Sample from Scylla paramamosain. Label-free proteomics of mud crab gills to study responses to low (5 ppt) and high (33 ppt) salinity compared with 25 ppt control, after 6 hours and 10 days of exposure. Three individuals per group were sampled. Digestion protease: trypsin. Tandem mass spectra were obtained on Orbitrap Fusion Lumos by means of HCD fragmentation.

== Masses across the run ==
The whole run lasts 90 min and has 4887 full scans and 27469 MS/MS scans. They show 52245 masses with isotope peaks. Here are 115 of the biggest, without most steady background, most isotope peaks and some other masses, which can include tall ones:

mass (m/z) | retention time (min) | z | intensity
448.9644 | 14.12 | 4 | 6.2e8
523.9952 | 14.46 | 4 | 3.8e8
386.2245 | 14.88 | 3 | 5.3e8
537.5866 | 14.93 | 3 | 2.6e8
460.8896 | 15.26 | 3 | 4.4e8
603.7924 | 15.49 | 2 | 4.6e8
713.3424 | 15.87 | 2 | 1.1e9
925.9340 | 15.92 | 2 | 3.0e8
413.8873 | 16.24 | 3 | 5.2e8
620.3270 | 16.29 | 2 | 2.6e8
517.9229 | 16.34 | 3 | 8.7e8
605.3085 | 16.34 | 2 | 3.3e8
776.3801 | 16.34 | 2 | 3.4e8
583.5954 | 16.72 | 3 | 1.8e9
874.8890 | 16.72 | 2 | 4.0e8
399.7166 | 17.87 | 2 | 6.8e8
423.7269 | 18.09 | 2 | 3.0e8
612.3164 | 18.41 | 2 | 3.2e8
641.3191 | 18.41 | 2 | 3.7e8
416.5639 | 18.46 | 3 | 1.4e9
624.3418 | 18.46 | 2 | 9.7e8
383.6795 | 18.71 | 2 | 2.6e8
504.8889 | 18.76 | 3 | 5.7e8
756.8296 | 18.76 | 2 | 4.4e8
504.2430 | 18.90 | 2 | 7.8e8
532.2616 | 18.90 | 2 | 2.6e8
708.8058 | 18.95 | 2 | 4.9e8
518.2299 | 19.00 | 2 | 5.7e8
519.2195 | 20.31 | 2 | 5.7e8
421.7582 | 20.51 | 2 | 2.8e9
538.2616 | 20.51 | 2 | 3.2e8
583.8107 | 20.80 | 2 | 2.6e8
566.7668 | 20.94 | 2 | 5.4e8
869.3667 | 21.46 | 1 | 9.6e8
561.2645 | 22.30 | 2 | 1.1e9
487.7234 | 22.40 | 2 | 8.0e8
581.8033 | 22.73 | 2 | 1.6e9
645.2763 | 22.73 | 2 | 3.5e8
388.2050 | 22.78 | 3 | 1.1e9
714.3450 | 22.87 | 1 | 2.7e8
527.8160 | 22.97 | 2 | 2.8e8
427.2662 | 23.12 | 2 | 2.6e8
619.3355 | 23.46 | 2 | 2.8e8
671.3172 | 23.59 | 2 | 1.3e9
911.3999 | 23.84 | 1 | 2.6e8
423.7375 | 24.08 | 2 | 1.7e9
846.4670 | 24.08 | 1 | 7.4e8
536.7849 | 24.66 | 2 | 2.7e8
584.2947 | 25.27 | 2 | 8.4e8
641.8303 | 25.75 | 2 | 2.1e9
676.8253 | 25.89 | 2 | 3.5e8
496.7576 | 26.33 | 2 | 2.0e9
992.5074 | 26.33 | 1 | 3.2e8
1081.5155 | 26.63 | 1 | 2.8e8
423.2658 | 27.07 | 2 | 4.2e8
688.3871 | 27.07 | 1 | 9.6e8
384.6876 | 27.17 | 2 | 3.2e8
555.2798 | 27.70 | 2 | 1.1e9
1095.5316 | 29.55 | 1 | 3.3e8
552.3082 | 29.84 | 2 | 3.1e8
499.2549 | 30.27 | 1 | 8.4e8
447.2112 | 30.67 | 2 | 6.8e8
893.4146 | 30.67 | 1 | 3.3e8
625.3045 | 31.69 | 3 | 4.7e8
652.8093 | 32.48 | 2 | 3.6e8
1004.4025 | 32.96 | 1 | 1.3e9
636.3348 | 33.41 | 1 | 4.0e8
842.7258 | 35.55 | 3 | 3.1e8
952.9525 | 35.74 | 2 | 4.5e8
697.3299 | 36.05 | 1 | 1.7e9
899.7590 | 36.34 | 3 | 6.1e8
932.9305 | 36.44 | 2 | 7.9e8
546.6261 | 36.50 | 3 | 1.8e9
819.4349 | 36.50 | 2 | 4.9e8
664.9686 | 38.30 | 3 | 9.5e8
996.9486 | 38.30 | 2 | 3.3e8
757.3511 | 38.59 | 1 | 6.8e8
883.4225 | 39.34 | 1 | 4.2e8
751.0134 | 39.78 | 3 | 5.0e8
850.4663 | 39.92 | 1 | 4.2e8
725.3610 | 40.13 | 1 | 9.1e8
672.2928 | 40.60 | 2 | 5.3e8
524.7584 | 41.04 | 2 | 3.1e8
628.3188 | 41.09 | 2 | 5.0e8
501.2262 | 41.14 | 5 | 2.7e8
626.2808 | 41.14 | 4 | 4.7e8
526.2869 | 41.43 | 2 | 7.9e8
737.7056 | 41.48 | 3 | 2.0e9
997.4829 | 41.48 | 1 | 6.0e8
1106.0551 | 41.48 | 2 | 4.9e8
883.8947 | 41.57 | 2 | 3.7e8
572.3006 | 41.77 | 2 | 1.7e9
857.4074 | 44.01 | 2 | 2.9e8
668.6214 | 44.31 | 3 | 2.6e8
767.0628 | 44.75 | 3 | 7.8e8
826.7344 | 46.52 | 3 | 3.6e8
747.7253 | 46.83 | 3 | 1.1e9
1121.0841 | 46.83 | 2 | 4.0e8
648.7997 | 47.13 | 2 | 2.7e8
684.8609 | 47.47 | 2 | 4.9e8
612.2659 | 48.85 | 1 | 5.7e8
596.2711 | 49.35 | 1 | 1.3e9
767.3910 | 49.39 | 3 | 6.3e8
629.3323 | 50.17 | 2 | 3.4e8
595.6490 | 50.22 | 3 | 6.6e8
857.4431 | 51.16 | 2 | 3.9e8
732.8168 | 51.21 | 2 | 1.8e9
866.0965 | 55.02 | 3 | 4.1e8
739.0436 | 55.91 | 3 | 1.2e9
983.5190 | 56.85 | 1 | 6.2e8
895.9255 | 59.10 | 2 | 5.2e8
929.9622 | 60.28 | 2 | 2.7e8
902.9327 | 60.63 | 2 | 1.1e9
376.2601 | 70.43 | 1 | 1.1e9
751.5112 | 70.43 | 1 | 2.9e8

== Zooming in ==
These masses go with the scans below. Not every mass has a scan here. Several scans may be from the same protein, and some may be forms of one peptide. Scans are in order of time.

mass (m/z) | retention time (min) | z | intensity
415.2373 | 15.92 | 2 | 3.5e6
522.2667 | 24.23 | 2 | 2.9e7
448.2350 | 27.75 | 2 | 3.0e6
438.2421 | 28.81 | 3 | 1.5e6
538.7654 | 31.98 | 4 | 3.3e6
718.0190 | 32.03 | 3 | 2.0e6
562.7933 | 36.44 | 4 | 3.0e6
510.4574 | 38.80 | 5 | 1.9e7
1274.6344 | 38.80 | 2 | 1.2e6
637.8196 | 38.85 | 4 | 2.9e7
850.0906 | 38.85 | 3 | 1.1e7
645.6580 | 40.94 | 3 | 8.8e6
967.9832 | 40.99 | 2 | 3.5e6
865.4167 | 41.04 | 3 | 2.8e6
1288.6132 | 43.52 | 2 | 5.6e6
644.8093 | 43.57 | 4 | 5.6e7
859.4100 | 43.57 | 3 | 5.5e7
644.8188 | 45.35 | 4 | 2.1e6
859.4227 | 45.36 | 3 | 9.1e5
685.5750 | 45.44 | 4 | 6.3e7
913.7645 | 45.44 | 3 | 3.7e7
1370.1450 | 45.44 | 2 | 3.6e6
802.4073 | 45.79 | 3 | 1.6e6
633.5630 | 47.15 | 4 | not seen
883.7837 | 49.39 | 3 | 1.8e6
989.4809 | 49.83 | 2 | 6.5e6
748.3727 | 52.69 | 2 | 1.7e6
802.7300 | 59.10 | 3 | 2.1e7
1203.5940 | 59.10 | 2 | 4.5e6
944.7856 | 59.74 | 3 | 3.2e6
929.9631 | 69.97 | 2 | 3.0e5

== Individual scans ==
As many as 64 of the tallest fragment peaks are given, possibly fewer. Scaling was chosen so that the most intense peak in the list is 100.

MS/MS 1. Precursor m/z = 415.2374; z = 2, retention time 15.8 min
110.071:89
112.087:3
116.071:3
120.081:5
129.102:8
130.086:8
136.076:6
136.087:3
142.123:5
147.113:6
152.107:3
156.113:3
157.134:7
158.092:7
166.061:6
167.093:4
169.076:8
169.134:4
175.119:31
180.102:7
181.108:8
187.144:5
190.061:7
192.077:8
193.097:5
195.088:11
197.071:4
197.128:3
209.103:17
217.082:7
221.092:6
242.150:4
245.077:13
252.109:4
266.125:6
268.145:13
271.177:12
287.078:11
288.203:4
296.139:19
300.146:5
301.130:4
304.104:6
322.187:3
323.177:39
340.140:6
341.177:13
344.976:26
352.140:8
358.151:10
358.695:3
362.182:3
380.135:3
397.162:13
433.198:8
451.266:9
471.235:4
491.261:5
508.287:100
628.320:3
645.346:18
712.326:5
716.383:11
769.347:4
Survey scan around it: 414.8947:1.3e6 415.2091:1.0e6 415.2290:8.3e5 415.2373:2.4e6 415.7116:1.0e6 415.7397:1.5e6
Putative IDs:
1. IAHGYIR [99%]
Fragment ions: 110.071 is immonium H, 112.087 is immonium R-NH3, 136.076 is immonium Y, 157.134 is a2+, 158.092 is y1-NH3+, 167.093 is internal-HG-CO, 175.119 is y1+, 181.108 is internal-AH-CO, 193.097 is internal-GY-CO, 195.088 is internal-HG, 209.103 is internal-AH, 221.092 is internal-GY, 266.125 is internal-AHG, 271.177 is y2-NH3+, 288.203 is y2+, 322.187 is b3+, 323.177 is y5++, 358.151 is internal-HGY, 358.695 is y6++, 451.266 is y3+, 471.235 is internal-HGYI, 491.261 is y4-NH3+, 508.287 is y4+, 628.320 is y5-NH3+, 645.346 is y5+, 716.383 is y6+

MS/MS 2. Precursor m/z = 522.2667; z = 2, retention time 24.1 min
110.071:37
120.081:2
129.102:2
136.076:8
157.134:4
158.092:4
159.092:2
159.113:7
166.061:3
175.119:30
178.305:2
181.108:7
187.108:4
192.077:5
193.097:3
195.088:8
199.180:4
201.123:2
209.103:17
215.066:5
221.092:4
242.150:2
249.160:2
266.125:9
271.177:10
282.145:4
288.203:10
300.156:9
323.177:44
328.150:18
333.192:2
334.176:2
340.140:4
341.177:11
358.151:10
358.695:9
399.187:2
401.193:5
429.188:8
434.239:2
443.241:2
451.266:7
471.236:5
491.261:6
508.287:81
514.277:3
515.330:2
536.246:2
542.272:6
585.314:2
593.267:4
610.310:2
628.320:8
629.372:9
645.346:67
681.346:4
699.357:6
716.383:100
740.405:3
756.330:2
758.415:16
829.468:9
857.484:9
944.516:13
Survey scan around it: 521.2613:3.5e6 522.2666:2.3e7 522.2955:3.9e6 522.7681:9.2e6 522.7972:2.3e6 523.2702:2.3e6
Against scan 1, the neutral mass is about 214.06 Da heavier. The peaks in common include that scan's y1+, y2+, y3+, y4+, y5+, y5++, y6+ and y6++. Moved by the same mass: that scan's b3+ to 536.246 (b5+ here).
Putative IDs:
1. (+27.99)-DAIAHGYIR [90%]
Fragment ions: 110.071 is immonium H, 136.076 is immonium Y, 158.092 is y1-NH3+, 175.119 is y1+, 181.108 is internal-AH-CO, 193.097 is internal-GY-CO, 195.088 is internal-HG, 209.103 is internal-AH, 215.066 is b2+, 221.092 is internal-GY, 266.125 is internal-AHG, 271.177 is y2-NH3+, 288.203 is y2+, 300.156 is a3+, 323.177 is y5++, 328.150 is b3+, 334.176 is internal-GYI, 358.151 is internal-HGY, 358.695 is y6++, 399.187 is b4+, 429.188 is internal-AHGY, 434.239 is y3-NH3+, 451.266 is y3+, 471.236 is internal-HGYI, 491.261 is y4-NH3+, 508.287 is y4+, 536.246 is b5+, 593.267 is b6+, 628.320 is y5-NH3+, 645.346 is y5+, 699.357 is y6-NH3+, 716.383 is y6+, 756.330 is b7+, 829.468 is y7+

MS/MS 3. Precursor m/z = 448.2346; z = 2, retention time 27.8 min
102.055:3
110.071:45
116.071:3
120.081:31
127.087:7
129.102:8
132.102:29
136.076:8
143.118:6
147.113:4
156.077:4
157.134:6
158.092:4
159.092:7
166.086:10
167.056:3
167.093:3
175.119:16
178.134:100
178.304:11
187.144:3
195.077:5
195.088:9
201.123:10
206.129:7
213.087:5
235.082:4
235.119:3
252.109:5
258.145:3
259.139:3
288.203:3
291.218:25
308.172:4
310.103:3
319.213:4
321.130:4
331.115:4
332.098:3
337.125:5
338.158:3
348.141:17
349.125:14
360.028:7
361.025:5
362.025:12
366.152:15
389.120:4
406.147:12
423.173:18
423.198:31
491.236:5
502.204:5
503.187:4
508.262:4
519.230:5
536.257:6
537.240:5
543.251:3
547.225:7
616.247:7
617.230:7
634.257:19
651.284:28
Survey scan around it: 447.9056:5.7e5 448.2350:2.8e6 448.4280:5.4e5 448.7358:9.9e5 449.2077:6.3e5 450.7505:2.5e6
Putative IDs:
1. NNHGIDIL [95%]
Fragment ions: 110.071 is immonium H, 132.102 is y1+, 308.172 is internal-HGI, 338.158 is a3+, 348.141 is b3-H2O+, 349.125 is b3-NH3+, 366.152 is b3+, 406.147 is b4-NH3+, 423.173 is b4+, 423.198 is internal-HGID, 508.262 is a5+, 519.230 is b5-NH3+, 536.257 is b5+, 634.257 is b6-NH3+, 651.284 is b6+

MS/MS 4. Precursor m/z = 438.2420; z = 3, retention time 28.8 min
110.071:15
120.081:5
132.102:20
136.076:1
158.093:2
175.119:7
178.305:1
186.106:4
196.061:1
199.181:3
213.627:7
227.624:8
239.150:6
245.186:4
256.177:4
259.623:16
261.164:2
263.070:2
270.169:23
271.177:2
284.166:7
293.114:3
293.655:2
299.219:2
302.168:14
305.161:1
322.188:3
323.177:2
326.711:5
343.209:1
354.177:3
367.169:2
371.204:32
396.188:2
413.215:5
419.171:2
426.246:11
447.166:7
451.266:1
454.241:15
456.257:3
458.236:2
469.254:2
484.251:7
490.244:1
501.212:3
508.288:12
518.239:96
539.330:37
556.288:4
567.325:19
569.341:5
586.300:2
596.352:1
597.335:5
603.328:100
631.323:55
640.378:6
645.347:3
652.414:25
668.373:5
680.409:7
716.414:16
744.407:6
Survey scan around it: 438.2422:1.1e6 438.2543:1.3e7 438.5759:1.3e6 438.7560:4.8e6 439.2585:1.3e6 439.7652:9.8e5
Putative IDs: not identified

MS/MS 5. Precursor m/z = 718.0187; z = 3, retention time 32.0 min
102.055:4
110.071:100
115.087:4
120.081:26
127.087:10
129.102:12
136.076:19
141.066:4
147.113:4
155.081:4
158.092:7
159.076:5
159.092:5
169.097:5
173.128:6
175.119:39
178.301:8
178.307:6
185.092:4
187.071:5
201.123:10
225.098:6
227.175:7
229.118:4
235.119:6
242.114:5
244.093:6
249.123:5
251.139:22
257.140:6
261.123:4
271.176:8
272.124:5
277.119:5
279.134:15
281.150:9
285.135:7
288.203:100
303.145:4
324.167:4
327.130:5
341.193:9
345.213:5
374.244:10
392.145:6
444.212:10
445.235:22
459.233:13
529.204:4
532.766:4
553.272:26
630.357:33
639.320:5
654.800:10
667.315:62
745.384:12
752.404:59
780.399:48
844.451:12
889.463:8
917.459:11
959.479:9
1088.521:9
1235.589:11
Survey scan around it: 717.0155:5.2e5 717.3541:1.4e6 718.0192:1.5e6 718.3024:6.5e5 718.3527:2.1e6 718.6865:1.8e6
Putative IDs:
1. PSRPDNIHFEDVDGVADIR [99%]
Fragment ions: 102.055 is immonium E, 110.071 is immonium H, 120.081 is immonium F, 158.092 is y1-NH3+, 159.076 is internal-AD-CO, 175.119 is y1+, 185.092 is b2+, 187.071 is internal-AD, 201.123 is internal-DI-CO, 229.118 is internal-DI, 249.123 is internal-FE-CO, 257.140 is internal-HF-CO, 271.176 is y2-NH3+, 272.124 is internal-VDG, 277.119 is internal-FE, 285.135 is internal-HF, 288.203 is y2+, 324.167 is b3-NH3+, 327.130 is internal-PDN, 341.193 is b3+, 392.145 is internal-FED, 459.233 is b8++, 529.204 is internal-HFED, 532.766 is b9++, 553.272 is b5+, 630.357 is y6+, 639.320 is a6+, 654.800 is b11++, 667.315 is b6+, 745.384 is y7+, 752.404 is a7+, 780.399 is b7+, 844.451 is y8+, 889.463 is a8+, 917.459 is b8+, 959.479 is y9+, 1088.521 is y10+, 1235.589 is y11+

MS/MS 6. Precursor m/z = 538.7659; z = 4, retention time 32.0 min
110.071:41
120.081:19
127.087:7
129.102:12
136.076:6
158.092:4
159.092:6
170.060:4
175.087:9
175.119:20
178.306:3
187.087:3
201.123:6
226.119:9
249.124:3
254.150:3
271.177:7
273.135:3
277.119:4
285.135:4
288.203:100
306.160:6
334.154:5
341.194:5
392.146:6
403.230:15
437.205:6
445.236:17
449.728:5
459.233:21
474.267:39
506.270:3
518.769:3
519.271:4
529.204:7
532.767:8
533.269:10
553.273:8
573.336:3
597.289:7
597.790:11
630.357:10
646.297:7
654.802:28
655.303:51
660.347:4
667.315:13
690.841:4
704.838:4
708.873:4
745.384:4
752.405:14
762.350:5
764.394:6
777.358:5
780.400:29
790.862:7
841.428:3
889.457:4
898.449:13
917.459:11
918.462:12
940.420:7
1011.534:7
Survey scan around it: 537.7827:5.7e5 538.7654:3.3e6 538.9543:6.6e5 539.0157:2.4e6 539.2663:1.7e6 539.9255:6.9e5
The same neutral mass as scan 5, in a different charge state and at about the same time. Shared peaks include that scan's b8+, b8++, b9++, b11++, y1+, y2+, y6+ and y7+.
Putative IDs:
1. PSRPDNIHFEDVDGVADIR [99%]
Fragment ions: 110.071 is immonium H, 120.081 is immonium F, 158.092 is y1-NH3+, 175.119 is y1+, 249.124 is internal-FE-CO, 271.177 is y2-NH3+, 277.119 is internal-FE, 285.135 is internal-HF, 288.203 is y2+, 341.194 is b3+, 392.146 is internal-FED, 403.230 is y3+, 459.233 is b8++, 474.267 is y4+, 529.204 is internal-HFED, 532.767 is b9++, 533.269 is b9++ isotope, 553.273 is b5+, 573.336 is y5+, 597.289 is b10++, 630.357 is y6+, 654.802 is b11++, 667.315 is b6+, 745.384 is y7+, 752.405 is a7+, 780.400 is b7+, 917.459 is b8+, 918.462 is b8+ isotope

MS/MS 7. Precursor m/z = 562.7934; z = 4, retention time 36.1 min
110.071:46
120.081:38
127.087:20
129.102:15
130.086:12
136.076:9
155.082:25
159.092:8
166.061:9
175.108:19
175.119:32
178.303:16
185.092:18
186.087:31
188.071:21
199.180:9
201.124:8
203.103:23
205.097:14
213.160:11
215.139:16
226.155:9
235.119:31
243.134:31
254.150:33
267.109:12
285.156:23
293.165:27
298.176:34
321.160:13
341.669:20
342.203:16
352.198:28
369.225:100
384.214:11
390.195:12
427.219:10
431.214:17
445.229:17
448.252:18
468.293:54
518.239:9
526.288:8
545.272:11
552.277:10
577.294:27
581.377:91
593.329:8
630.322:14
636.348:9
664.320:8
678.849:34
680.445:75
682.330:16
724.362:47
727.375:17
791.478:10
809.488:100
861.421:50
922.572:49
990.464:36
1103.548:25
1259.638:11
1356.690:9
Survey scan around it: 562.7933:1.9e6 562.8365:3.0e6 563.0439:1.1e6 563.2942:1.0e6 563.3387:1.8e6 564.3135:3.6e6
Putative IDs:
1. PHGKFDLPPGVLEHFETATR [99%]
Fragment ions: 110.071 is immonium H, 120.081 is immonium F, 175.119 is y1+, 235.119 is b2+, 254.150 is internal-PGV, 341.669 is b6++, 342.203 is internal-VLE, 431.214 is y7++, 448.252 is y4+, 552.277 is y9++, 577.294 is y5+, 593.329 is internal-PPGVLE, 630.322 is y11++, 664.320 is b6-H2O+, 678.849 is y12++, 682.330 is b6+, 724.362 is y6+, 727.375 is y13++, 861.421 is y7+, 990.464 is y8+, 1103.548 is y9+, 1259.638 is y11+, 1356.690 is y12+

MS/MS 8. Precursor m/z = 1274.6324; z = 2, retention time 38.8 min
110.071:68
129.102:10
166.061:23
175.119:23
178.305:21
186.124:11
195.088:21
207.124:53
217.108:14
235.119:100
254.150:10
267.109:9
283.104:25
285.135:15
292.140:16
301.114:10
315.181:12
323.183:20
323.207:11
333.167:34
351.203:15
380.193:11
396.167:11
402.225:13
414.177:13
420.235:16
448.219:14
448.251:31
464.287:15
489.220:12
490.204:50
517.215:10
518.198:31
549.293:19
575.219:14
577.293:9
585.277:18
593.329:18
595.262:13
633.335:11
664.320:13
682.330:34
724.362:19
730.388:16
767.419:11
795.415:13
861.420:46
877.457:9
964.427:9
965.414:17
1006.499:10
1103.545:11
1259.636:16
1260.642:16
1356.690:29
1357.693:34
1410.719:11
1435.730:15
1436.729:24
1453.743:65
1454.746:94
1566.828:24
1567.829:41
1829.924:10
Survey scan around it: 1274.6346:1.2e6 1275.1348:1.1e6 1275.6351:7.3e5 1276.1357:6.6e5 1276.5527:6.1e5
Against scan 7, the neutral mass is about 300.11 Da heavier. Shared peaks include that scan's y1+, y4+, y5+, y6+, y7+, y9+, y11+ and y12+.
Putative IDs:
1. QGDPHGKFDLPPGVLEHFETATR [99%]
Fragment ions: 110.071 is immonium H, 175.119 is y1+, 254.150 is internal-PGV, 283.104 is b3-H2O+, 292.140 is internal-PHG, 301.114 is b3+, 323.183 is internal-HGK, 351.203 is internal-PPGV, 380.193 is internal-LEH, 396.167 is internal-EHF-H2O, 414.177 is internal-EHF, 420.235 is internal-PHGK, 448.219 is internal-GKFD, 448.251 is y4+, 464.287 is internal-PPGVL, 517.215 is b5-H2O+, 518.198 is b5-NH3+, 575.219 is b6-NH3+, 577.293 is y5+, 593.329 is internal-PPGVLE, 633.335 is internal-PGVLEH, 682.330 is internal-PHGKFD, 724.362 is y6+, 861.420 is y7+, 964.427 is b9-H2O+, 965.414 is b9-NH3+, 1103.545 is y9+, 1259.636 is y11+, 1260.642 is y11+ isotope, 1356.690 is y12+, 1357.693 is y12+ isotope, 1435.730 is y13-H2O+, 1436.729 is y13-H2O+ isotope, 1453.743 is y13+, 1454.746 is y13+ isotope, 1566.828 is y14+, 1567.829 is y14+ isotope

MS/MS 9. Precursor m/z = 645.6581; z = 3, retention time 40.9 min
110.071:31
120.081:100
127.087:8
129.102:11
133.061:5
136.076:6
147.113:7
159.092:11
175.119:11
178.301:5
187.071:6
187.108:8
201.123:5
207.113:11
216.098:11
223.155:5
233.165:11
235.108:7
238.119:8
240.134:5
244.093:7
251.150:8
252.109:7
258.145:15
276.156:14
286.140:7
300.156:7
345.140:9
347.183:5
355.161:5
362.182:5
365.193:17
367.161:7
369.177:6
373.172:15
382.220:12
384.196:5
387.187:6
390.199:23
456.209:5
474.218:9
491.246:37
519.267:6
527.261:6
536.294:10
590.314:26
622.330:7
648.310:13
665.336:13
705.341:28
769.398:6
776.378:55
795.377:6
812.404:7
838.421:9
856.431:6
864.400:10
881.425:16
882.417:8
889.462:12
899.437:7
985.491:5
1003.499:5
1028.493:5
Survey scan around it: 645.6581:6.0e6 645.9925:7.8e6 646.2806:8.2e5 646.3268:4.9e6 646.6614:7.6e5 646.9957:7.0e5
Putative IDs:
1. LNHK(+43.01)EFSFIADVTNEK [90%]
Fragment ions: 110.071 is immonium H, 120.081 is immonium F, 129.102 is y1-H2O+, 147.113 is y1+, 187.071 is internal-AD, 201.123 is internal-VT, 207.113 is internal-FS-CO, 216.098 is internal-TN, 235.108 is internal-FS, 244.093 is internal-NE, 252.109 is internal-NH, 258.145 is y2-H2O+, 276.156 is y2+, 286.140 is internal-ADV, 300.156 is internal-IAD, 345.140 is internal-TNE, 347.183 is b3-H2O+, 365.193 is b3+, 373.172 is y3-NH3+, 387.187 is internal-ADVT, 390.199 is y3+, 474.218 is y4-NH3+, 491.246 is y4+, 519.267 is b4-NH3+, 536.294 is b4+, 590.314 is y5+, 648.310 is b5-NH3+, 665.336 is b5+, 705.341 is y6+, 776.378 is y7+, 795.377 is b6-NH3+, 812.404 is b6+, 881.425 is b7-H2O+, 882.417 is b7-NH3+, 889.462 is y8+, 899.437 is b7+, 1028.493 is b8-H2O+

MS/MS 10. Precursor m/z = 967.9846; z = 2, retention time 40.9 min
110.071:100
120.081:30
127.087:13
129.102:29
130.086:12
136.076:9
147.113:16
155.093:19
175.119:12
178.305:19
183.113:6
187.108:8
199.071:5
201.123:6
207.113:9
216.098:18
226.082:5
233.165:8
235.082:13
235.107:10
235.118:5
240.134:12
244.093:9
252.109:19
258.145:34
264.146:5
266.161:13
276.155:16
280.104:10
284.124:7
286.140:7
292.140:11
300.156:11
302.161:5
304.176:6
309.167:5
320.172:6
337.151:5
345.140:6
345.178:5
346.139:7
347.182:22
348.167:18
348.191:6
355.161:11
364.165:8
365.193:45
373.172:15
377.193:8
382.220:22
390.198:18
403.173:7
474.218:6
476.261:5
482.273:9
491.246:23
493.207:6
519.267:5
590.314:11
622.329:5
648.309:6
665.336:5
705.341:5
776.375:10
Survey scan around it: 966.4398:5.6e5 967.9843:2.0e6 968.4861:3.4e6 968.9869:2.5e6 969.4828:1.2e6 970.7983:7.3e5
The same neutral mass as scan 9, at another charge and at about the same time. The peaks in common include that scan's b5+, y1+, y2+, y3+, y4+, y5+, y6+ and y7+.
Putative IDs:
1. LNHK(+43.01)EFSFIADVTNEK [90%]
Fragment ions: 110.071 is immonium H, 120.081 is immonium F, 129.102 is y1-H2O+, 130.086 is y1-NH3+, 147.113 is y1+, 183.113 is internal-VT-H2O, 201.123 is internal-VT, 207.113 is internal-FS-CO, 216.098 is internal-TN, 226.082 is internal-NE-H2O, 235.107 is internal-FS, 244.093 is internal-NE, 252.109 is internal-NH, 258.145 is y2-H2O+, 276.155 is y2+, 286.140 is internal-ADV, 300.156 is internal-IAD, 309.167 is internal-HK(+43.01), 345.140 is internal-TNE, 347.182 is b3-H2O+, 348.167 is b3-NH3+, 348.191 is internal-SFI, 365.193 is b3+, 373.172 is y3-NH3+, 390.198 is y3+, 474.218 is y4-NH3+, 491.246 is y4+, 519.267 is b4-NH3+, 590.314 is y5+, 648.309 is b5-NH3+, 665.336 is b5+, 705.341 is y6+, 776.375 is y7+

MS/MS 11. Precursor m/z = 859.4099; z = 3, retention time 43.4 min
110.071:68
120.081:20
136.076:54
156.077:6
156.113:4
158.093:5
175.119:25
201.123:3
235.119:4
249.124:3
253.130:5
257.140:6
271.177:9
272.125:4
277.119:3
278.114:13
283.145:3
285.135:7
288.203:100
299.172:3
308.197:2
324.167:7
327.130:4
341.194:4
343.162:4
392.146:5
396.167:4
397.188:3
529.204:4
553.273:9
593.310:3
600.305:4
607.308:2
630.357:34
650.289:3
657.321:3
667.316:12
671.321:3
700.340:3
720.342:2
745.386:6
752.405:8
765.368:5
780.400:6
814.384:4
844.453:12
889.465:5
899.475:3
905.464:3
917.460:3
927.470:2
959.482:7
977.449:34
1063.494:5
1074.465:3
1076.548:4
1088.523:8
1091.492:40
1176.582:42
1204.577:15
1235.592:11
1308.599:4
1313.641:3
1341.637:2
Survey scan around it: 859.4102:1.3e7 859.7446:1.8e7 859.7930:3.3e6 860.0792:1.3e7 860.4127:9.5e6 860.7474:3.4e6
Relative to scan 6, this peptide measures about 424.17 Da heavier. The peaks in common include scan 6's y1+, y2+, y6+ and y7+. Shifted by that mass: that scan's b3+ to 765.368 (b7+ here), b5+ to 977.449 (b9+ here), b6+ to 1091.492 (b10+ here), b7+ to 1204.577 (b11+ here), b8+ to 1341.637 (b12+ here).
Putative IDs:
1. GGYFPSRPDNIHFEDVDGVADIR [99%]
Fragment ions: 110.071 is immonium H, 120.081 is immonium F, 136.076 is immonium Y, 158.093 is y1-NH3+, 175.119 is y1+, 249.124 is internal-FE-CO, 257.140 is internal-HF-CO, 271.177 is y2-NH3+, 272.125 is internal-VDG, 277.119 is internal-FE, 278.114 is b3+, 285.135 is internal-HF, 288.203 is y2+, 327.130 is internal-PDN, 341.194 is internal-PSR, 343.162 is internal-DNI, 392.146 is internal-FED, 529.204 is internal-HFED, 553.273 is internal-PSRPD, 630.357 is y6+, 667.316 is internal-PSRPDN, 671.321 is b12++, 745.386 is y7+, 765.368 is b7+, 844.453 is y8+, 959.482 is y9+, 977.449 is b9+, 1063.494 is a10+, 1074.465 is b10-NH3+, 1088.523 is y10+, 1091.492 is b10+, 1176.582 is a11+, 1204.577 is b11+, 1235.592 is y11+, 1313.641 is a12+, 1341.637 is b12+

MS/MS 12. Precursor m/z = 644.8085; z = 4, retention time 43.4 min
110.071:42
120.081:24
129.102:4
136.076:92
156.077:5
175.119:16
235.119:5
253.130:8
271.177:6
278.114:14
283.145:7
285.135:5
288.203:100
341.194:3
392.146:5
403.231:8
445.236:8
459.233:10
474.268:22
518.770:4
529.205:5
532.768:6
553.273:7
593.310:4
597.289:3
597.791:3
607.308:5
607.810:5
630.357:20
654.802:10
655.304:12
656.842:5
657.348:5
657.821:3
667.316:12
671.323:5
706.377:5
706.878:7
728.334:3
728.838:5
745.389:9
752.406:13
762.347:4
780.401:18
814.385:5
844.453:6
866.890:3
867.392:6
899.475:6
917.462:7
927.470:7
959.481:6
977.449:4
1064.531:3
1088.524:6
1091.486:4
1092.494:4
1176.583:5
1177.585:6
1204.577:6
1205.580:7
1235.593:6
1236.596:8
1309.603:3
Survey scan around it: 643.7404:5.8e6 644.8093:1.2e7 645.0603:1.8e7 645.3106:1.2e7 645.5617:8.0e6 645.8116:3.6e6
The same neutral mass as scan 11, at another charge and at about the same time. Recurring here: that scan's y1+, y2+, y6+, y7+, y8+, y9+, y10+ and y11+.
Putative IDs:
1. GGYFPSRPDNIHFEDVDGVADIR [99%]
Fragment ions: 110.071 is immonium H, 120.081 is immonium F, 136.076 is immonium Y, 175.119 is y1+, 271.177 is y2-NH3+, 278.114 is b3+, 285.135 is internal-HF, 288.203 is y2+, 341.194 is internal-PSR, 392.146 is internal-FED, 403.231 is y3+, 474.268 is y4+, 529.205 is internal-HFED, 553.273 is internal-PSRPD, 630.357 is y6+, 667.316 is internal-PSRPDN, 671.323 is b12++, 745.389 is y7+, 844.453 is y8+, 866.890 is b15++, 959.481 is y9+, 977.449 is b9+, 1088.524 is y10+, 1091.486 is b10+, 1092.494 is b10+ isotope, 1176.583 is a11+, 1177.585 is a11+ isotope, 1204.577 is b11+, 1205.580 is b11+ isotope, 1235.593 is y11+, 1236.596 is y11+ isotope

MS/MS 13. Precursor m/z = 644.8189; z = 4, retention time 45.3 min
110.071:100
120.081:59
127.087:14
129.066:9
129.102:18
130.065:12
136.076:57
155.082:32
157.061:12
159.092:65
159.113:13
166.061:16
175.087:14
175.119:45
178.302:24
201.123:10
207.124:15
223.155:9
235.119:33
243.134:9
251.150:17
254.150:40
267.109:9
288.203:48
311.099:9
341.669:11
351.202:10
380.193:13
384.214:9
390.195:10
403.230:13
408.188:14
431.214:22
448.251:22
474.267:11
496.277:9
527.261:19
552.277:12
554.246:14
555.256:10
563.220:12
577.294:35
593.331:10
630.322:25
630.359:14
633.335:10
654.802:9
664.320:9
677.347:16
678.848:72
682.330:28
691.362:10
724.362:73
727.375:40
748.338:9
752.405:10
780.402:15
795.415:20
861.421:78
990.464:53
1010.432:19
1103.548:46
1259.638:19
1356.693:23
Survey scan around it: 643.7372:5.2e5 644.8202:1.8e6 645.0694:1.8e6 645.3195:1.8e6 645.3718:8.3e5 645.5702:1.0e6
Relative to scan 8, the neutral mass is about 28.00 Da heavier. Recurring here: that scan's y1+, y4+, y5+, y6+, y7+, y9+, y11+ and y12+.
Putative IDs:
1. (+27.99)-QGDPHGKFDLPPGVLEHFETATR [85%]
2. something unlisted [15%]
Fragment ions: 110.071 is immonium H, 120.081 is immonium F, 127.087 is internal-PG-CO, 129.066 is a1+, 155.082 is internal-PG, 157.061 is b1+, 175.119 is y1+, 207.124 is internal-PH-CO, 235.119 is internal-PH, 243.134 is internal-LE, 254.150 is internal-PGV, 267.109 is internal-EH, 311.099 is b3-H2O+, 351.202 is internal-PPGV, 380.193 is internal-LEH, 431.214 is y7++, 448.251 is y4+, 496.277 is internal-PGVLE, 527.261 is internal-LEHF, 552.277 is y9++, 563.220 is b5+, 577.294 is y5+, 593.331 is internal-PPGVLE, 630.322 is y11++, 633.335 is internal-PGVLEH, 678.848 is y12++, 682.330 is internal-PHGKFD, 724.362 is y6+, 727.375 is y13++, 748.338 is b7+, 861.421 is y7+, 990.464 is y8+, 1010.432 is b9+, 1103.548 is y9+, 1259.638 is y11+, 1356.693 is y12+

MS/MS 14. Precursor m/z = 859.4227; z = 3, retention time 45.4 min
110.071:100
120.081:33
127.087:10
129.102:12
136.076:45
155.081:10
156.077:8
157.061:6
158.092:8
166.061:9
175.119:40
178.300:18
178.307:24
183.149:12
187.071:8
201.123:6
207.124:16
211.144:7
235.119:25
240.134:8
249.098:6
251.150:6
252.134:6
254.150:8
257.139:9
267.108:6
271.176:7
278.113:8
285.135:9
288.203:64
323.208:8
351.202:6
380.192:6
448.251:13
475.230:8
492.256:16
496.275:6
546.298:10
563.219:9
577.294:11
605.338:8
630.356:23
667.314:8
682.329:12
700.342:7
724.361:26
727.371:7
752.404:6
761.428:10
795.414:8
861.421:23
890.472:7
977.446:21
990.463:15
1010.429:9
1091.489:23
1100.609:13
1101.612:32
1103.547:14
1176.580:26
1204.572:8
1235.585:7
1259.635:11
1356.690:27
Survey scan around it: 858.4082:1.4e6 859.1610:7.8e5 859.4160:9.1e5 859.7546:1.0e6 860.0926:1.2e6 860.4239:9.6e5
Same neutral mass as scan 13, in a different charge state and at about the same time. Recurring here: that scan's y5+, y6+, y7+, y8+, y9+, y11+, y12+ and y13++.
Putative IDs:
1. (+27.99)-QGDPHGKFDLPPGVLEHFETATR [85%]
2. something unlisted [15%]
Fragment ions: 110.071 is immonium H, 120.081 is immonium F, 157.061 is b1+, 158.092 is y1-NH3+, 175.119 is y1+, 252.134 is internal-PPG, 254.150 is internal-PGV, 351.202 is internal-PPGV, 380.192 is internal-LEH, 448.251 is y4+, 496.275 is internal-PGVLE, 563.219 is b5+, 577.294 is y5+, 682.329 is internal-PHGKFD, 724.361 is y6+, 727.371 is y13++, 861.421 is y7+, 990.463 is y8+, 1010.429 is b9+, 1103.547 is y9+, 1259.635 is y11+, 1356.690 is y12+

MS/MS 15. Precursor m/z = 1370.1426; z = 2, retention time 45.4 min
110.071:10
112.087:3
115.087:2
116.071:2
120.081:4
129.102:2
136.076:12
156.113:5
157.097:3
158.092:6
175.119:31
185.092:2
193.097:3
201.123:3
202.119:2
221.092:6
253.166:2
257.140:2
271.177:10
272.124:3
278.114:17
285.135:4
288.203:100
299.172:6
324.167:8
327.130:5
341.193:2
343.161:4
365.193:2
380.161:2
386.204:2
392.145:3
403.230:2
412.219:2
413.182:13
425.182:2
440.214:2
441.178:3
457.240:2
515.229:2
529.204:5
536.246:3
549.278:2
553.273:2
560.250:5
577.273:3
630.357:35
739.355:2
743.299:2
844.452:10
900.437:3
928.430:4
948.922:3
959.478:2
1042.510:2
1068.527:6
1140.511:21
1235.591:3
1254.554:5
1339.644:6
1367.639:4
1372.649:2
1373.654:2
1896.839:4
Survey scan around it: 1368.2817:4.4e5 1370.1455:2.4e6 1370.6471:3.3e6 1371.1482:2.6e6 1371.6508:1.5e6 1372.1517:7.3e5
Against scan 11, this peptide measures about 163.06 Da heavier. Shared peaks include scan 11's y1+, y2+, y6+, y8+, y9+ and y11+. Moved by the same mass: that scan's b3+ to 441.178 (b4+ here), b7+ to 928.430 (b8+ here), b9+ to 1140.511 (b10+ here), b10+ to 1254.554 (b11+ here), b11+ to 1367.639 (b12+ here).
Putative IDs:
1. YGGYFPSRPDNIHFEDVDGVADIR [99%]
Fragment ions: 110.071 is immonium H, 112.087 is immonium R-NH3, 120.081 is immonium F, 129.102 is internal-GV-CO, 136.076 is immonium Y, 157.097 is internal-GV, 158.092 is y1-NH3+, 175.119 is y1+, 185.092 is internal-PS, 193.097 is a2+, 221.092 is b2+, 257.140 is internal-HF-CO, 271.177 is y2-NH3+, 272.124 is internal-VDG, 278.114 is b3+, 285.135 is internal-HF, 288.203 is y2+, 327.130 is internal-PDN, 341.193 is internal-PSR, 343.161 is internal-DNI, 365.193 is internal-NIH, 386.204 is y3-NH3+, 392.145 is internal-FED, 403.230 is y3+, 413.182 is a4+, 425.182 is internal-GGYF, 440.214 is internal-PDNI, 441.178 is b4+, 457.240 is y4-NH3+, 529.204 is internal-HFED, 553.273 is internal-PSRPD, 577.273 is internal-PDNIH, 630.357 is y6+, 844.452 is y8+, 900.437 is a8+, 928.430 is b8+, 959.478 is y9+, 1140.511 is b10+, 1235.591 is y11+, 1254.554 is b11+, 1339.644 is a12+, 1367.639 is b12+, 1372.649 is y12+, 1373.654 is y12+ isotope

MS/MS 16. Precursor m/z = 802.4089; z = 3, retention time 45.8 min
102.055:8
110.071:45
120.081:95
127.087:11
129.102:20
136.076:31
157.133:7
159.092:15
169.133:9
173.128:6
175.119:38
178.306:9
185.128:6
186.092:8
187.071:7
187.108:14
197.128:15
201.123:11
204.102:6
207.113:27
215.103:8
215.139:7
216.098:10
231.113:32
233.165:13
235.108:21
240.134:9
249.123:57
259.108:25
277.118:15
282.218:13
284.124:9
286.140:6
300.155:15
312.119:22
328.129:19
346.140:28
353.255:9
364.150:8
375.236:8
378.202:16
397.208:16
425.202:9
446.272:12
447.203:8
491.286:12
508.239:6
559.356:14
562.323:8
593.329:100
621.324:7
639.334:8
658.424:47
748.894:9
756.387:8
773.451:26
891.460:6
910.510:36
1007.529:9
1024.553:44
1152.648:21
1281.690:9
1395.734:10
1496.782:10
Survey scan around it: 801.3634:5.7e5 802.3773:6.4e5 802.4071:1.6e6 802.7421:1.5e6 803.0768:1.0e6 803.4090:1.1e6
Putative IDs:
1. EFSFIADVTNEKNHDVLATVR [99%]
Fragment ions: 102.055 is a1+, 110.071 is immonium H, 120.081 is immonium F, 157.133 is internal-IA-CO, 173.128 is internal-VT-CO, 175.119 is y1+, 185.128 is internal-IA, 187.071 is internal-AD, 187.108 is internal-DV-CO, 201.123 is internal-VT, 207.113 is internal-FS-CO, 215.103 is internal-DV, 216.098 is internal-TN, 235.108 is internal-FS, 249.123 is a2+, 259.108 is b2-H2O+, 277.118 is b2+, 286.140 is internal-ADV, 300.155 is internal-IAD, 346.140 is b3-H2O+, 364.150 is b3+, 375.236 is y3+, 446.272 is y4+, 559.356 is y5+, 658.424 is y6+, 748.894 is y13++, 773.451 is y7+, 891.460 is y16++, 910.510 is y8+, 1007.529 is y9-NH3+, 1024.553 is y9+, 1152.648 is y10+, 1281.690 is y11+, 1395.734 is y12+, 1496.782 is y13+

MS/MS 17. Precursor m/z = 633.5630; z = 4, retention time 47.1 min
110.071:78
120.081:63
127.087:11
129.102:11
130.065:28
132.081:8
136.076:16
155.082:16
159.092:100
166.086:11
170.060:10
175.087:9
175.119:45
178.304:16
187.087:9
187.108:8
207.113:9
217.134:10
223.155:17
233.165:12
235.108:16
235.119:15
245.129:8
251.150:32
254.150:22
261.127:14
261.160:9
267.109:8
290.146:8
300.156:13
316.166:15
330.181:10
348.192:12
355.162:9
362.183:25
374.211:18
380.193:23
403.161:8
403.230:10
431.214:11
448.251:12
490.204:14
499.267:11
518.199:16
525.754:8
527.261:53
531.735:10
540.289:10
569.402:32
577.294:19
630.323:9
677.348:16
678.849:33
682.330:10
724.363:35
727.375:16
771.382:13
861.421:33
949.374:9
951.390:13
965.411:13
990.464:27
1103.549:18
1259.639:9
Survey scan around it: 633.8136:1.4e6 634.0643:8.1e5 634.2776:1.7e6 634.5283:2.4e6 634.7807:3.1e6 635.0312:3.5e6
Against scan 8, this peptide measures about 17.03 Da lighter. Shared peaks include scan 8's y1+, y4+, y5+, y6+, y7+, y9+ and y11+.
Putative IDs:
1. (-17.03)-QGDPHGKFDLPPGVLEHFETATR [99%]
Fragment ions: 110.071 is immonium H, 120.081 is immonium F, 175.119 is y1+, 235.108 is b7+++, 254.150 is internal-PGV, 330.181 is y3-NH3+, 362.183 is internal-LEH-H2O, 380.193 is internal-LEH, 431.214 is y7++, 448.251 is y4+, 490.204 is a5+, 518.199 is b5+, 527.261 is internal-LEHF, 577.294 is y5+, 630.323 is y11++, 678.849 is y12++, 682.330 is internal-PHGKFD, 724.363 is y6+, 727.375 is y13++, 861.421 is y7+, 965.411 is b9+, 990.464 is y8+, 1103.549 is y9+, 1259.639 is y11+

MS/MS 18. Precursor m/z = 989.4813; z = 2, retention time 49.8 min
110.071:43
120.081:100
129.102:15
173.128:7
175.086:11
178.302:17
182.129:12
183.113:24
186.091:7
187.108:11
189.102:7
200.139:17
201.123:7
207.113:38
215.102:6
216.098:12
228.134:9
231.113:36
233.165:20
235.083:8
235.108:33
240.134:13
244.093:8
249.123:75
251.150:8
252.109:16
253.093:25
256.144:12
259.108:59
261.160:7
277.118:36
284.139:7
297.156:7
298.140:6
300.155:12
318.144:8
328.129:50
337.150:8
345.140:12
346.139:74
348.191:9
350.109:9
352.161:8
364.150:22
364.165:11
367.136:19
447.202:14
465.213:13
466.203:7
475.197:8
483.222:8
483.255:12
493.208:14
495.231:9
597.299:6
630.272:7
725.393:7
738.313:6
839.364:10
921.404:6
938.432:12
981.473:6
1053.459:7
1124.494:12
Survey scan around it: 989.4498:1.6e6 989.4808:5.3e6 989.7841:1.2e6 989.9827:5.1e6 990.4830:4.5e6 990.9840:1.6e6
Against scan 16, this peptide measures about 427.26 Da lighter. Recurring here: scan 16's b2+ and b3+. Shifted by that mass: scan 16's y8+ to 483.255 (y4+ here), y9+ to 597.299 (y5+ here), y10+ to 725.393 (y6+ here).
Putative IDs:
1. EFSFIADVTNEKNHDVL [70%]
2. something unlisted [30%]
Fragment ions: 110.071 is immonium H, 120.081 is immonium F, 249.123 is a2+, 259.108 is b2-H2O+, 277.118 is b2+, 300.155 is internal-IAD, 345.140 is internal-TNE, 346.139 is b3-H2O+, 348.191 is internal-SFI, 352.161 is internal-HDV, 364.150 is b3+, 367.136 is internal-NHD, 466.203 is internal-NHDV, 483.255 is y4+, 493.208 is b4-H2O+, 495.231 is internal-KNHD, 597.299 is y5+, 725.393 is y6+

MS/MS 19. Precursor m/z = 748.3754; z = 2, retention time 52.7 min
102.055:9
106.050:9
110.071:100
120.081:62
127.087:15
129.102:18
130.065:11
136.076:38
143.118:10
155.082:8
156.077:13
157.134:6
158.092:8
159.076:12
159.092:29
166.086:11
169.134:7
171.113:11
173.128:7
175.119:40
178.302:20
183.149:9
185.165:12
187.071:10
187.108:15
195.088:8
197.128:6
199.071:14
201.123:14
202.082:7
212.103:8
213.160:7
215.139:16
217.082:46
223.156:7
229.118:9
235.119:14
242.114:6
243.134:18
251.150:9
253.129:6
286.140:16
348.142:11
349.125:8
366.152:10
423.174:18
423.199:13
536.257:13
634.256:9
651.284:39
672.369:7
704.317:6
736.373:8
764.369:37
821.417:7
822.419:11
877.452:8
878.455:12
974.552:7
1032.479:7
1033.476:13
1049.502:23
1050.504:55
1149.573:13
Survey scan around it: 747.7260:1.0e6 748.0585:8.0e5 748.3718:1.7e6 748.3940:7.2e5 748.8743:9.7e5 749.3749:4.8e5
Relative to scan 3, this peptide measures about 600.28 Da heavier. The peaks in common include scan 3's b3+, b4+, b5+ and b6+.
Putative IDs:
1. NNHGIDILGDVIES [99%]
Fragment ions: 102.055 is immonium E, 106.050 is y1+, 110.071 is immonium H, 217.082 is y2-H2O+, 286.140 is internal-GID, 348.142 is b3-H2O+, 349.125 is b3-NH3+, 366.152 is b3+, 423.174 is b4+, 423.199 is internal-HGID, 536.257 is b5+, 634.256 is b6-NH3+, 651.284 is b6+, 736.373 is a7+, 764.369 is b7+, 877.452 is b8+, 1032.479 is b10-NH3+, 1049.502 is b10+

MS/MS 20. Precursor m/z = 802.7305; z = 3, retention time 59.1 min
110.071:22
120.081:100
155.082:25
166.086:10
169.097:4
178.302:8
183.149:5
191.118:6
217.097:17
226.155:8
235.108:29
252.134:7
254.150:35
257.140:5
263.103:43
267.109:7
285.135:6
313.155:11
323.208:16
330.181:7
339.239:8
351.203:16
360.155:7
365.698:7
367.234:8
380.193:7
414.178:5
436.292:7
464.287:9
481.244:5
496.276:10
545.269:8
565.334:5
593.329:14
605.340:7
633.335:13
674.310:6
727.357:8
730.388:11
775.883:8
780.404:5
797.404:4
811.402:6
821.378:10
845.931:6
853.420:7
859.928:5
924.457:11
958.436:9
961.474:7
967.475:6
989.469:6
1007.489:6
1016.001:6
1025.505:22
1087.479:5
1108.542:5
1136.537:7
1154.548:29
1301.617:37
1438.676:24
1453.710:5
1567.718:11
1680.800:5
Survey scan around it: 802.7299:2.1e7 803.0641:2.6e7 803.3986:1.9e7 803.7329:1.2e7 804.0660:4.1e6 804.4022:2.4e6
Putative IDs:
1. FDLPPGVLEHFETATRDPAFF [99%]
Fragment ions: 110.071 is immonium H, 120.081 is immonium F, 155.082 is internal-PG, 166.086 is y1+, 169.097 is internal-PA, 235.108 is a2+, 252.134 is internal-PPG, 254.150 is internal-PGV, 257.140 is internal-HF-CO, 263.103 is b2+, 267.109 is internal-EH, 285.135 is internal-HF, 313.155 is y2+, 351.203 is internal-PPGV, 367.234 is internal-PGVL, 380.193 is internal-LEH, 414.178 is internal-EHF, 464.287 is internal-PPGVL, 481.244 is y4+, 496.276 is internal-PGVLE, 593.329 is internal-PPGVLE, 633.335 is internal-PGVLEH, 853.420 is y7+, 924.457 is y8+, 967.475 is y17++, 1007.489 is y9-H2O+, 1016.001 is y18++, 1025.505 is y9+, 1136.537 is y10-H2O+, 1154.548 is y10+, 1301.617 is y11+, 1438.676 is y12+, 1567.718 is y13+, 1680.800 is y14+

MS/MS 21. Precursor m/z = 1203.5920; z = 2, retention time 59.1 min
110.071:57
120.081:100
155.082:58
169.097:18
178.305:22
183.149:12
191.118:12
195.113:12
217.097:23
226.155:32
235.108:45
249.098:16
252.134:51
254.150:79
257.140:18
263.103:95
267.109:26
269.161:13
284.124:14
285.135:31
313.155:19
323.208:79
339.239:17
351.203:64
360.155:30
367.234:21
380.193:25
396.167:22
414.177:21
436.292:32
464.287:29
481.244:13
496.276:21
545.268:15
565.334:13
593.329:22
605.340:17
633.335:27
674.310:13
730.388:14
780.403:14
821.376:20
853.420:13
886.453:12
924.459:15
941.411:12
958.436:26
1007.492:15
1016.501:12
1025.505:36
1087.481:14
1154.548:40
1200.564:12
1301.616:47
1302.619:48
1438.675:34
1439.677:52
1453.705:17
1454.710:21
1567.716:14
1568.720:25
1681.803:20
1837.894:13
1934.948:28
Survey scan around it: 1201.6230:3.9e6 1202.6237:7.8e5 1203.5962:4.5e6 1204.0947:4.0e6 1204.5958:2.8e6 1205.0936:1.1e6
The same neutral mass as scan 20, at another charge and at about the same time. The peaks in common include scan 20's y4+, y7+, y8+, y9+, y10+, y11+, y12+ and y13+.
Putative IDs:
1. FDLPPGVLEHFETATRDPAFF [98%]
Fragment ions: 110.071 is immonium H, 120.081 is immonium F, 235.108 is a2+, 252.134 is internal-PPG, 254.150 is internal-PGV, 263.103 is b2+, 284.124 is internal-DPA, 313.155 is y2+, 351.203 is internal-PPGV, 367.234 is internal-PGVL, 380.193 is internal-LEH, 396.167 is internal-EHF-H2O, 414.177 is internal-EHF, 464.287 is internal-PPGVL, 481.244 is y4+, 496.276 is internal-PGVLE, 593.329 is internal-PPGVLE, 633.335 is internal-PGVLEH, 853.420 is y7+, 924.459 is y8+, 1007.492 is y9-H2O+, 1025.505 is y9+, 1154.548 is y10+, 1301.616 is y11+, 1302.619 is y11+ isotope, 1438.675 is y12+, 1439.677 is y12+ isotope, 1567.716 is y13+, 1568.720 is y13+ isotope

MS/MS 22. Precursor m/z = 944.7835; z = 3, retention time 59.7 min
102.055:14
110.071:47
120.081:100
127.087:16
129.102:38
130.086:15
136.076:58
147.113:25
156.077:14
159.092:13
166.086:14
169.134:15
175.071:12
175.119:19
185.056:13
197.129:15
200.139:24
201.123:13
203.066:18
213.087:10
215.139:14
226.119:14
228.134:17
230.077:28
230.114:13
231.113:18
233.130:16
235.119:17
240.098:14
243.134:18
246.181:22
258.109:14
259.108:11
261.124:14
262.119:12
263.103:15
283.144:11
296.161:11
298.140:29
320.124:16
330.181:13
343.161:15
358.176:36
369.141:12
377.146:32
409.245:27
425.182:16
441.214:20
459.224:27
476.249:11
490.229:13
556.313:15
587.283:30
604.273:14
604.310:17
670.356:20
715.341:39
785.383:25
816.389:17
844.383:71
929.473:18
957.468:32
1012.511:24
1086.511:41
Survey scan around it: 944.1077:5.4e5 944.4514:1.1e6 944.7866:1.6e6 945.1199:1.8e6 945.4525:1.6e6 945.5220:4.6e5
Putative IDs:
1. DSLPPYTQQELEFDGVNIDNFYVK selected as M+1 [85%]
2. something unlisted [15%]
Fragment ions: 102.055 is immonium E, 120.081 is immonium F, 129.102 is y1-H2O+, 130.086 is y1-NH3+, 136.076 is immonium Y, 147.113 is y1+, 175.071 is a2+, 185.056 is b2-H2O+, 203.066 is b2+, 246.181 is y2+, 298.140 is b3-H2O+, 320.124 is internal-FDG, 343.161 is internal-NID, 358.176 is internal-PPY, 377.146 is internal-DNF, 409.245 is y3+, 425.182 is internal-NFY, 459.224 is internal-PPYT, 490.229 is internal-PYTQ, 556.313 is y4+, 587.283 is internal-PPYTQ, 670.356 is y5+, 715.341 is internal-PPYTQQ, 785.383 is y6+, 1012.511 is y8+

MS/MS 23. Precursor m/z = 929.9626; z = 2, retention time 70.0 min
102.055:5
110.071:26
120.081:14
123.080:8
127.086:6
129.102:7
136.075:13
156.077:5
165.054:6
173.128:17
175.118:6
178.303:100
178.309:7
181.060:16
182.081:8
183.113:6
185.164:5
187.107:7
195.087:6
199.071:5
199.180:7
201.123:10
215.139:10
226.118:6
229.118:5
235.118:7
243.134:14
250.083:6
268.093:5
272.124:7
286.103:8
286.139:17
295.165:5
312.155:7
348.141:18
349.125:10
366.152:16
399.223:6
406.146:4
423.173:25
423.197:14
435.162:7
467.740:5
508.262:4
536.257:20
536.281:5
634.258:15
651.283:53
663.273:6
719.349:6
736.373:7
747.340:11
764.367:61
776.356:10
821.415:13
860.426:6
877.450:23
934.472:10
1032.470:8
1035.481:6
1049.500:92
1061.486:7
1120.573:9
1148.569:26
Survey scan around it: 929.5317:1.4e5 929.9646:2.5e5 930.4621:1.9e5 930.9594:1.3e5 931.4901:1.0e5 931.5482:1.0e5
Compared with scan 19, the neutral mass is about 363.17 Da heavier. Shared peaks include that scan's b3+, b4+, b5+, b6+, b7+, b8+ and b10+.
Putative IDs:
1. NNHGIDILGDVIESSLY [99%]
Fragment ions: 102.055 is immonium E, 110.071 is immonium H, 136.075 is immonium Y, 173.128 is internal-SL-CO, 182.081 is y1+, 183.113 is internal-SL-H2O, 195.087 is internal-HG, 201.123 is internal-SL, 215.139 is internal-IE-CO, 229.118 is internal-ID, 243.134 is internal-IE, 272.124 is internal-GDV, 286.139 is internal-GID, 295.165 is y2+, 348.141 is b3-H2O+, 349.125 is b3-NH3+, 366.152 is b3+, 399.223 is internal-GIDI, 406.146 is b4-NH3+, 423.173 is b4+, 423.197 is internal-HGID, 467.740 is b9++, 508.262 is a5+, 536.257 is b5+, 634.258 is b6-NH3+, 651.283 is b6+, 736.373 is a7+, 747.340 is b7-NH3+, 764.367 is b7+, 860.426 is b8-NH3+, 877.450 is b8+, 934.472 is b9+, 1032.470 is b10-NH3+, 1049.500 is b10+, 1120.573 is a11+, 1148.569 is b11+

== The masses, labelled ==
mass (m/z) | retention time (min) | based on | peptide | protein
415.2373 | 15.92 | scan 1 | IAHGYIR | Tyrosinase copper-binding domain-containing protein (A0AAW0T520)
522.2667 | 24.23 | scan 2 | (+27.99)-DAIAHGYIR | Tyrosinase copper-binding domain-containing protein (A0AAW0T520)
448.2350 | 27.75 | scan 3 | NNHGIDIL | Tyrosinase copper-binding domain-containing protein (A0AAW0T520)
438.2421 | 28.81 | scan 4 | not assigned | -
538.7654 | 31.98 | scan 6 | PSRPDNIHFEDVDGVADIR | Tyrosinase copper-binding domain-containing protein (A0AAW0T520)
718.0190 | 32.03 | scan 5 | PSRPDNIHFEDVDGVADIR | Tyrosinase copper-binding domain-containing protein (A0AAW0T520)
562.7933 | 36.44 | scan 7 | PHGKFDLPPGVLEHFETATR | Tyrosinase copper-binding domain-containing protein (A0AAW0T520)
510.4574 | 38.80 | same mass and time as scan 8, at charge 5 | QGDPHGKFDLPPGVLEHFETATR | Tyrosinase copper-binding domain-containing protein (A0AAW0T520)
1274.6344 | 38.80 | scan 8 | QGDPHGKFDLPPGVLEHFETATR | Tyrosinase copper-binding domain-containing protein (A0AAW0T520)
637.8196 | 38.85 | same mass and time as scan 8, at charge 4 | QGDPHGKFDLPPGVLEHFETATR | Tyrosinase copper-binding domain-containing protein (A0AAW0T520)
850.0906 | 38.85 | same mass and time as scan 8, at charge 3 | QGDPHGKFDLPPGVLEHFETATR | Tyrosinase copper-binding domain-containing protein (A0AAW0T520)
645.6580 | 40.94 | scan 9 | LNHK(+43.01)EFSFIADVTNEK | Tyrosinase copper-binding domain-containing protein (A0AAW0T520)
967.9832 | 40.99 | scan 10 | LNHK(+43.01)EFSFIADVTNEK | Tyrosinase copper-binding domain-containing protein (A0AAW0T520)
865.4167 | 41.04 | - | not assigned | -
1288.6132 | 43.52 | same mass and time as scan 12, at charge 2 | GGYFPSRPDNIHFEDVDGVADIR | Tyrosinase copper-binding domain-containing protein (A0AAW0T520)
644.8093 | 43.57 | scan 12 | GGYFPSRPDNIHFEDVDGVADIR | Tyrosinase copper-binding domain-containing protein (A0AAW0T520)
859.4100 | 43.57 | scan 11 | GGYFPSRPDNIHFEDVDGVADIR | Tyrosinase copper-binding domain-containing protein (A0AAW0T520)
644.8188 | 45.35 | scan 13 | (+27.99)-QGDPHGKFDLPPGVLEHFETATR | Tyrosinase copper-binding domain-containing protein (A0AAW0T520)
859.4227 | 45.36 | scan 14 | (+27.99)-QGDPHGKFDLPPGVLEHFETATR | Tyrosinase copper-binding domain-containing protein (A0AAW0T520)
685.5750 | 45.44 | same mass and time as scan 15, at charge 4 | YGGYFPSRPDNIHFEDVDGVADIR | Tyrosinase copper-binding domain-containing protein (A0AAW0T520)
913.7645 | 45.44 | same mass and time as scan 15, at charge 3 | YGGYFPSRPDNIHFEDVDGVADIR | Tyrosinase copper-binding domain-containing protein (A0AAW0T520)
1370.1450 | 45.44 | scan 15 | YGGYFPSRPDNIHFEDVDGVADIR | Tyrosinase copper-binding domain-containing protein (A0AAW0T520)
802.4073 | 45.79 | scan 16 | EFSFIADVTNEKNHDVLATVR | Tyrosinase copper-binding domain-containing protein (A0AAW0T520)
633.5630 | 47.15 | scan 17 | (-17.03)-QGDPHGKFDLPPGVLEHFETATR | Tyrosinase copper-binding domain-containing protein (A0AAW0T520)
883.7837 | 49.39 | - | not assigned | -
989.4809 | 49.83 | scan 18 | EFSFIADVTNEKNHDVL (uncertain) | Tyrosinase copper-binding domain-containing protein (A0AAW0T520), if the peptide is right
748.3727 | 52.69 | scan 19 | NNHGIDILGDVIES | Tyrosinase copper-binding domain-containing protein (A0AAW0T520)
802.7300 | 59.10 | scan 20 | FDLPPGVLEHFETATRDPAFF | Tyrosinase copper-binding domain-containing protein (A0AAW0T520)
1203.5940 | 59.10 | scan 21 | FDLPPGVLEHFETATRDPAFF | Tyrosinase copper-binding domain-containing protein (A0AAW0T520)
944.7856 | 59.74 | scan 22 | DSLPPYTQQELEFDGVNIDNFYVK selected as M+1 | Tyrosinase copper-binding domain-containing protein (A0AAW0T520)
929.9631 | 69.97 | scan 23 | NNHGIDILGDVIESSLY | Tyrosinase copper-binding domain-containing protein (A0AAW0T520)

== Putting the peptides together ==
- Scans 1, 2, 3, 5, 6, 7, 8, 9, 10, 11, 12, 13, 14, 15, 16, 17, 19, 20, 21, 22 and 23: 14 peptides of Tyrosinase copper-binding domain-containing protein (O3P69_015327, A0AAW0T520). These scans cover residues 281-304, 315-323, 334-350, 371-398, 413-436 and 472-496 of its 668 residues. Scan 18 may belong here too.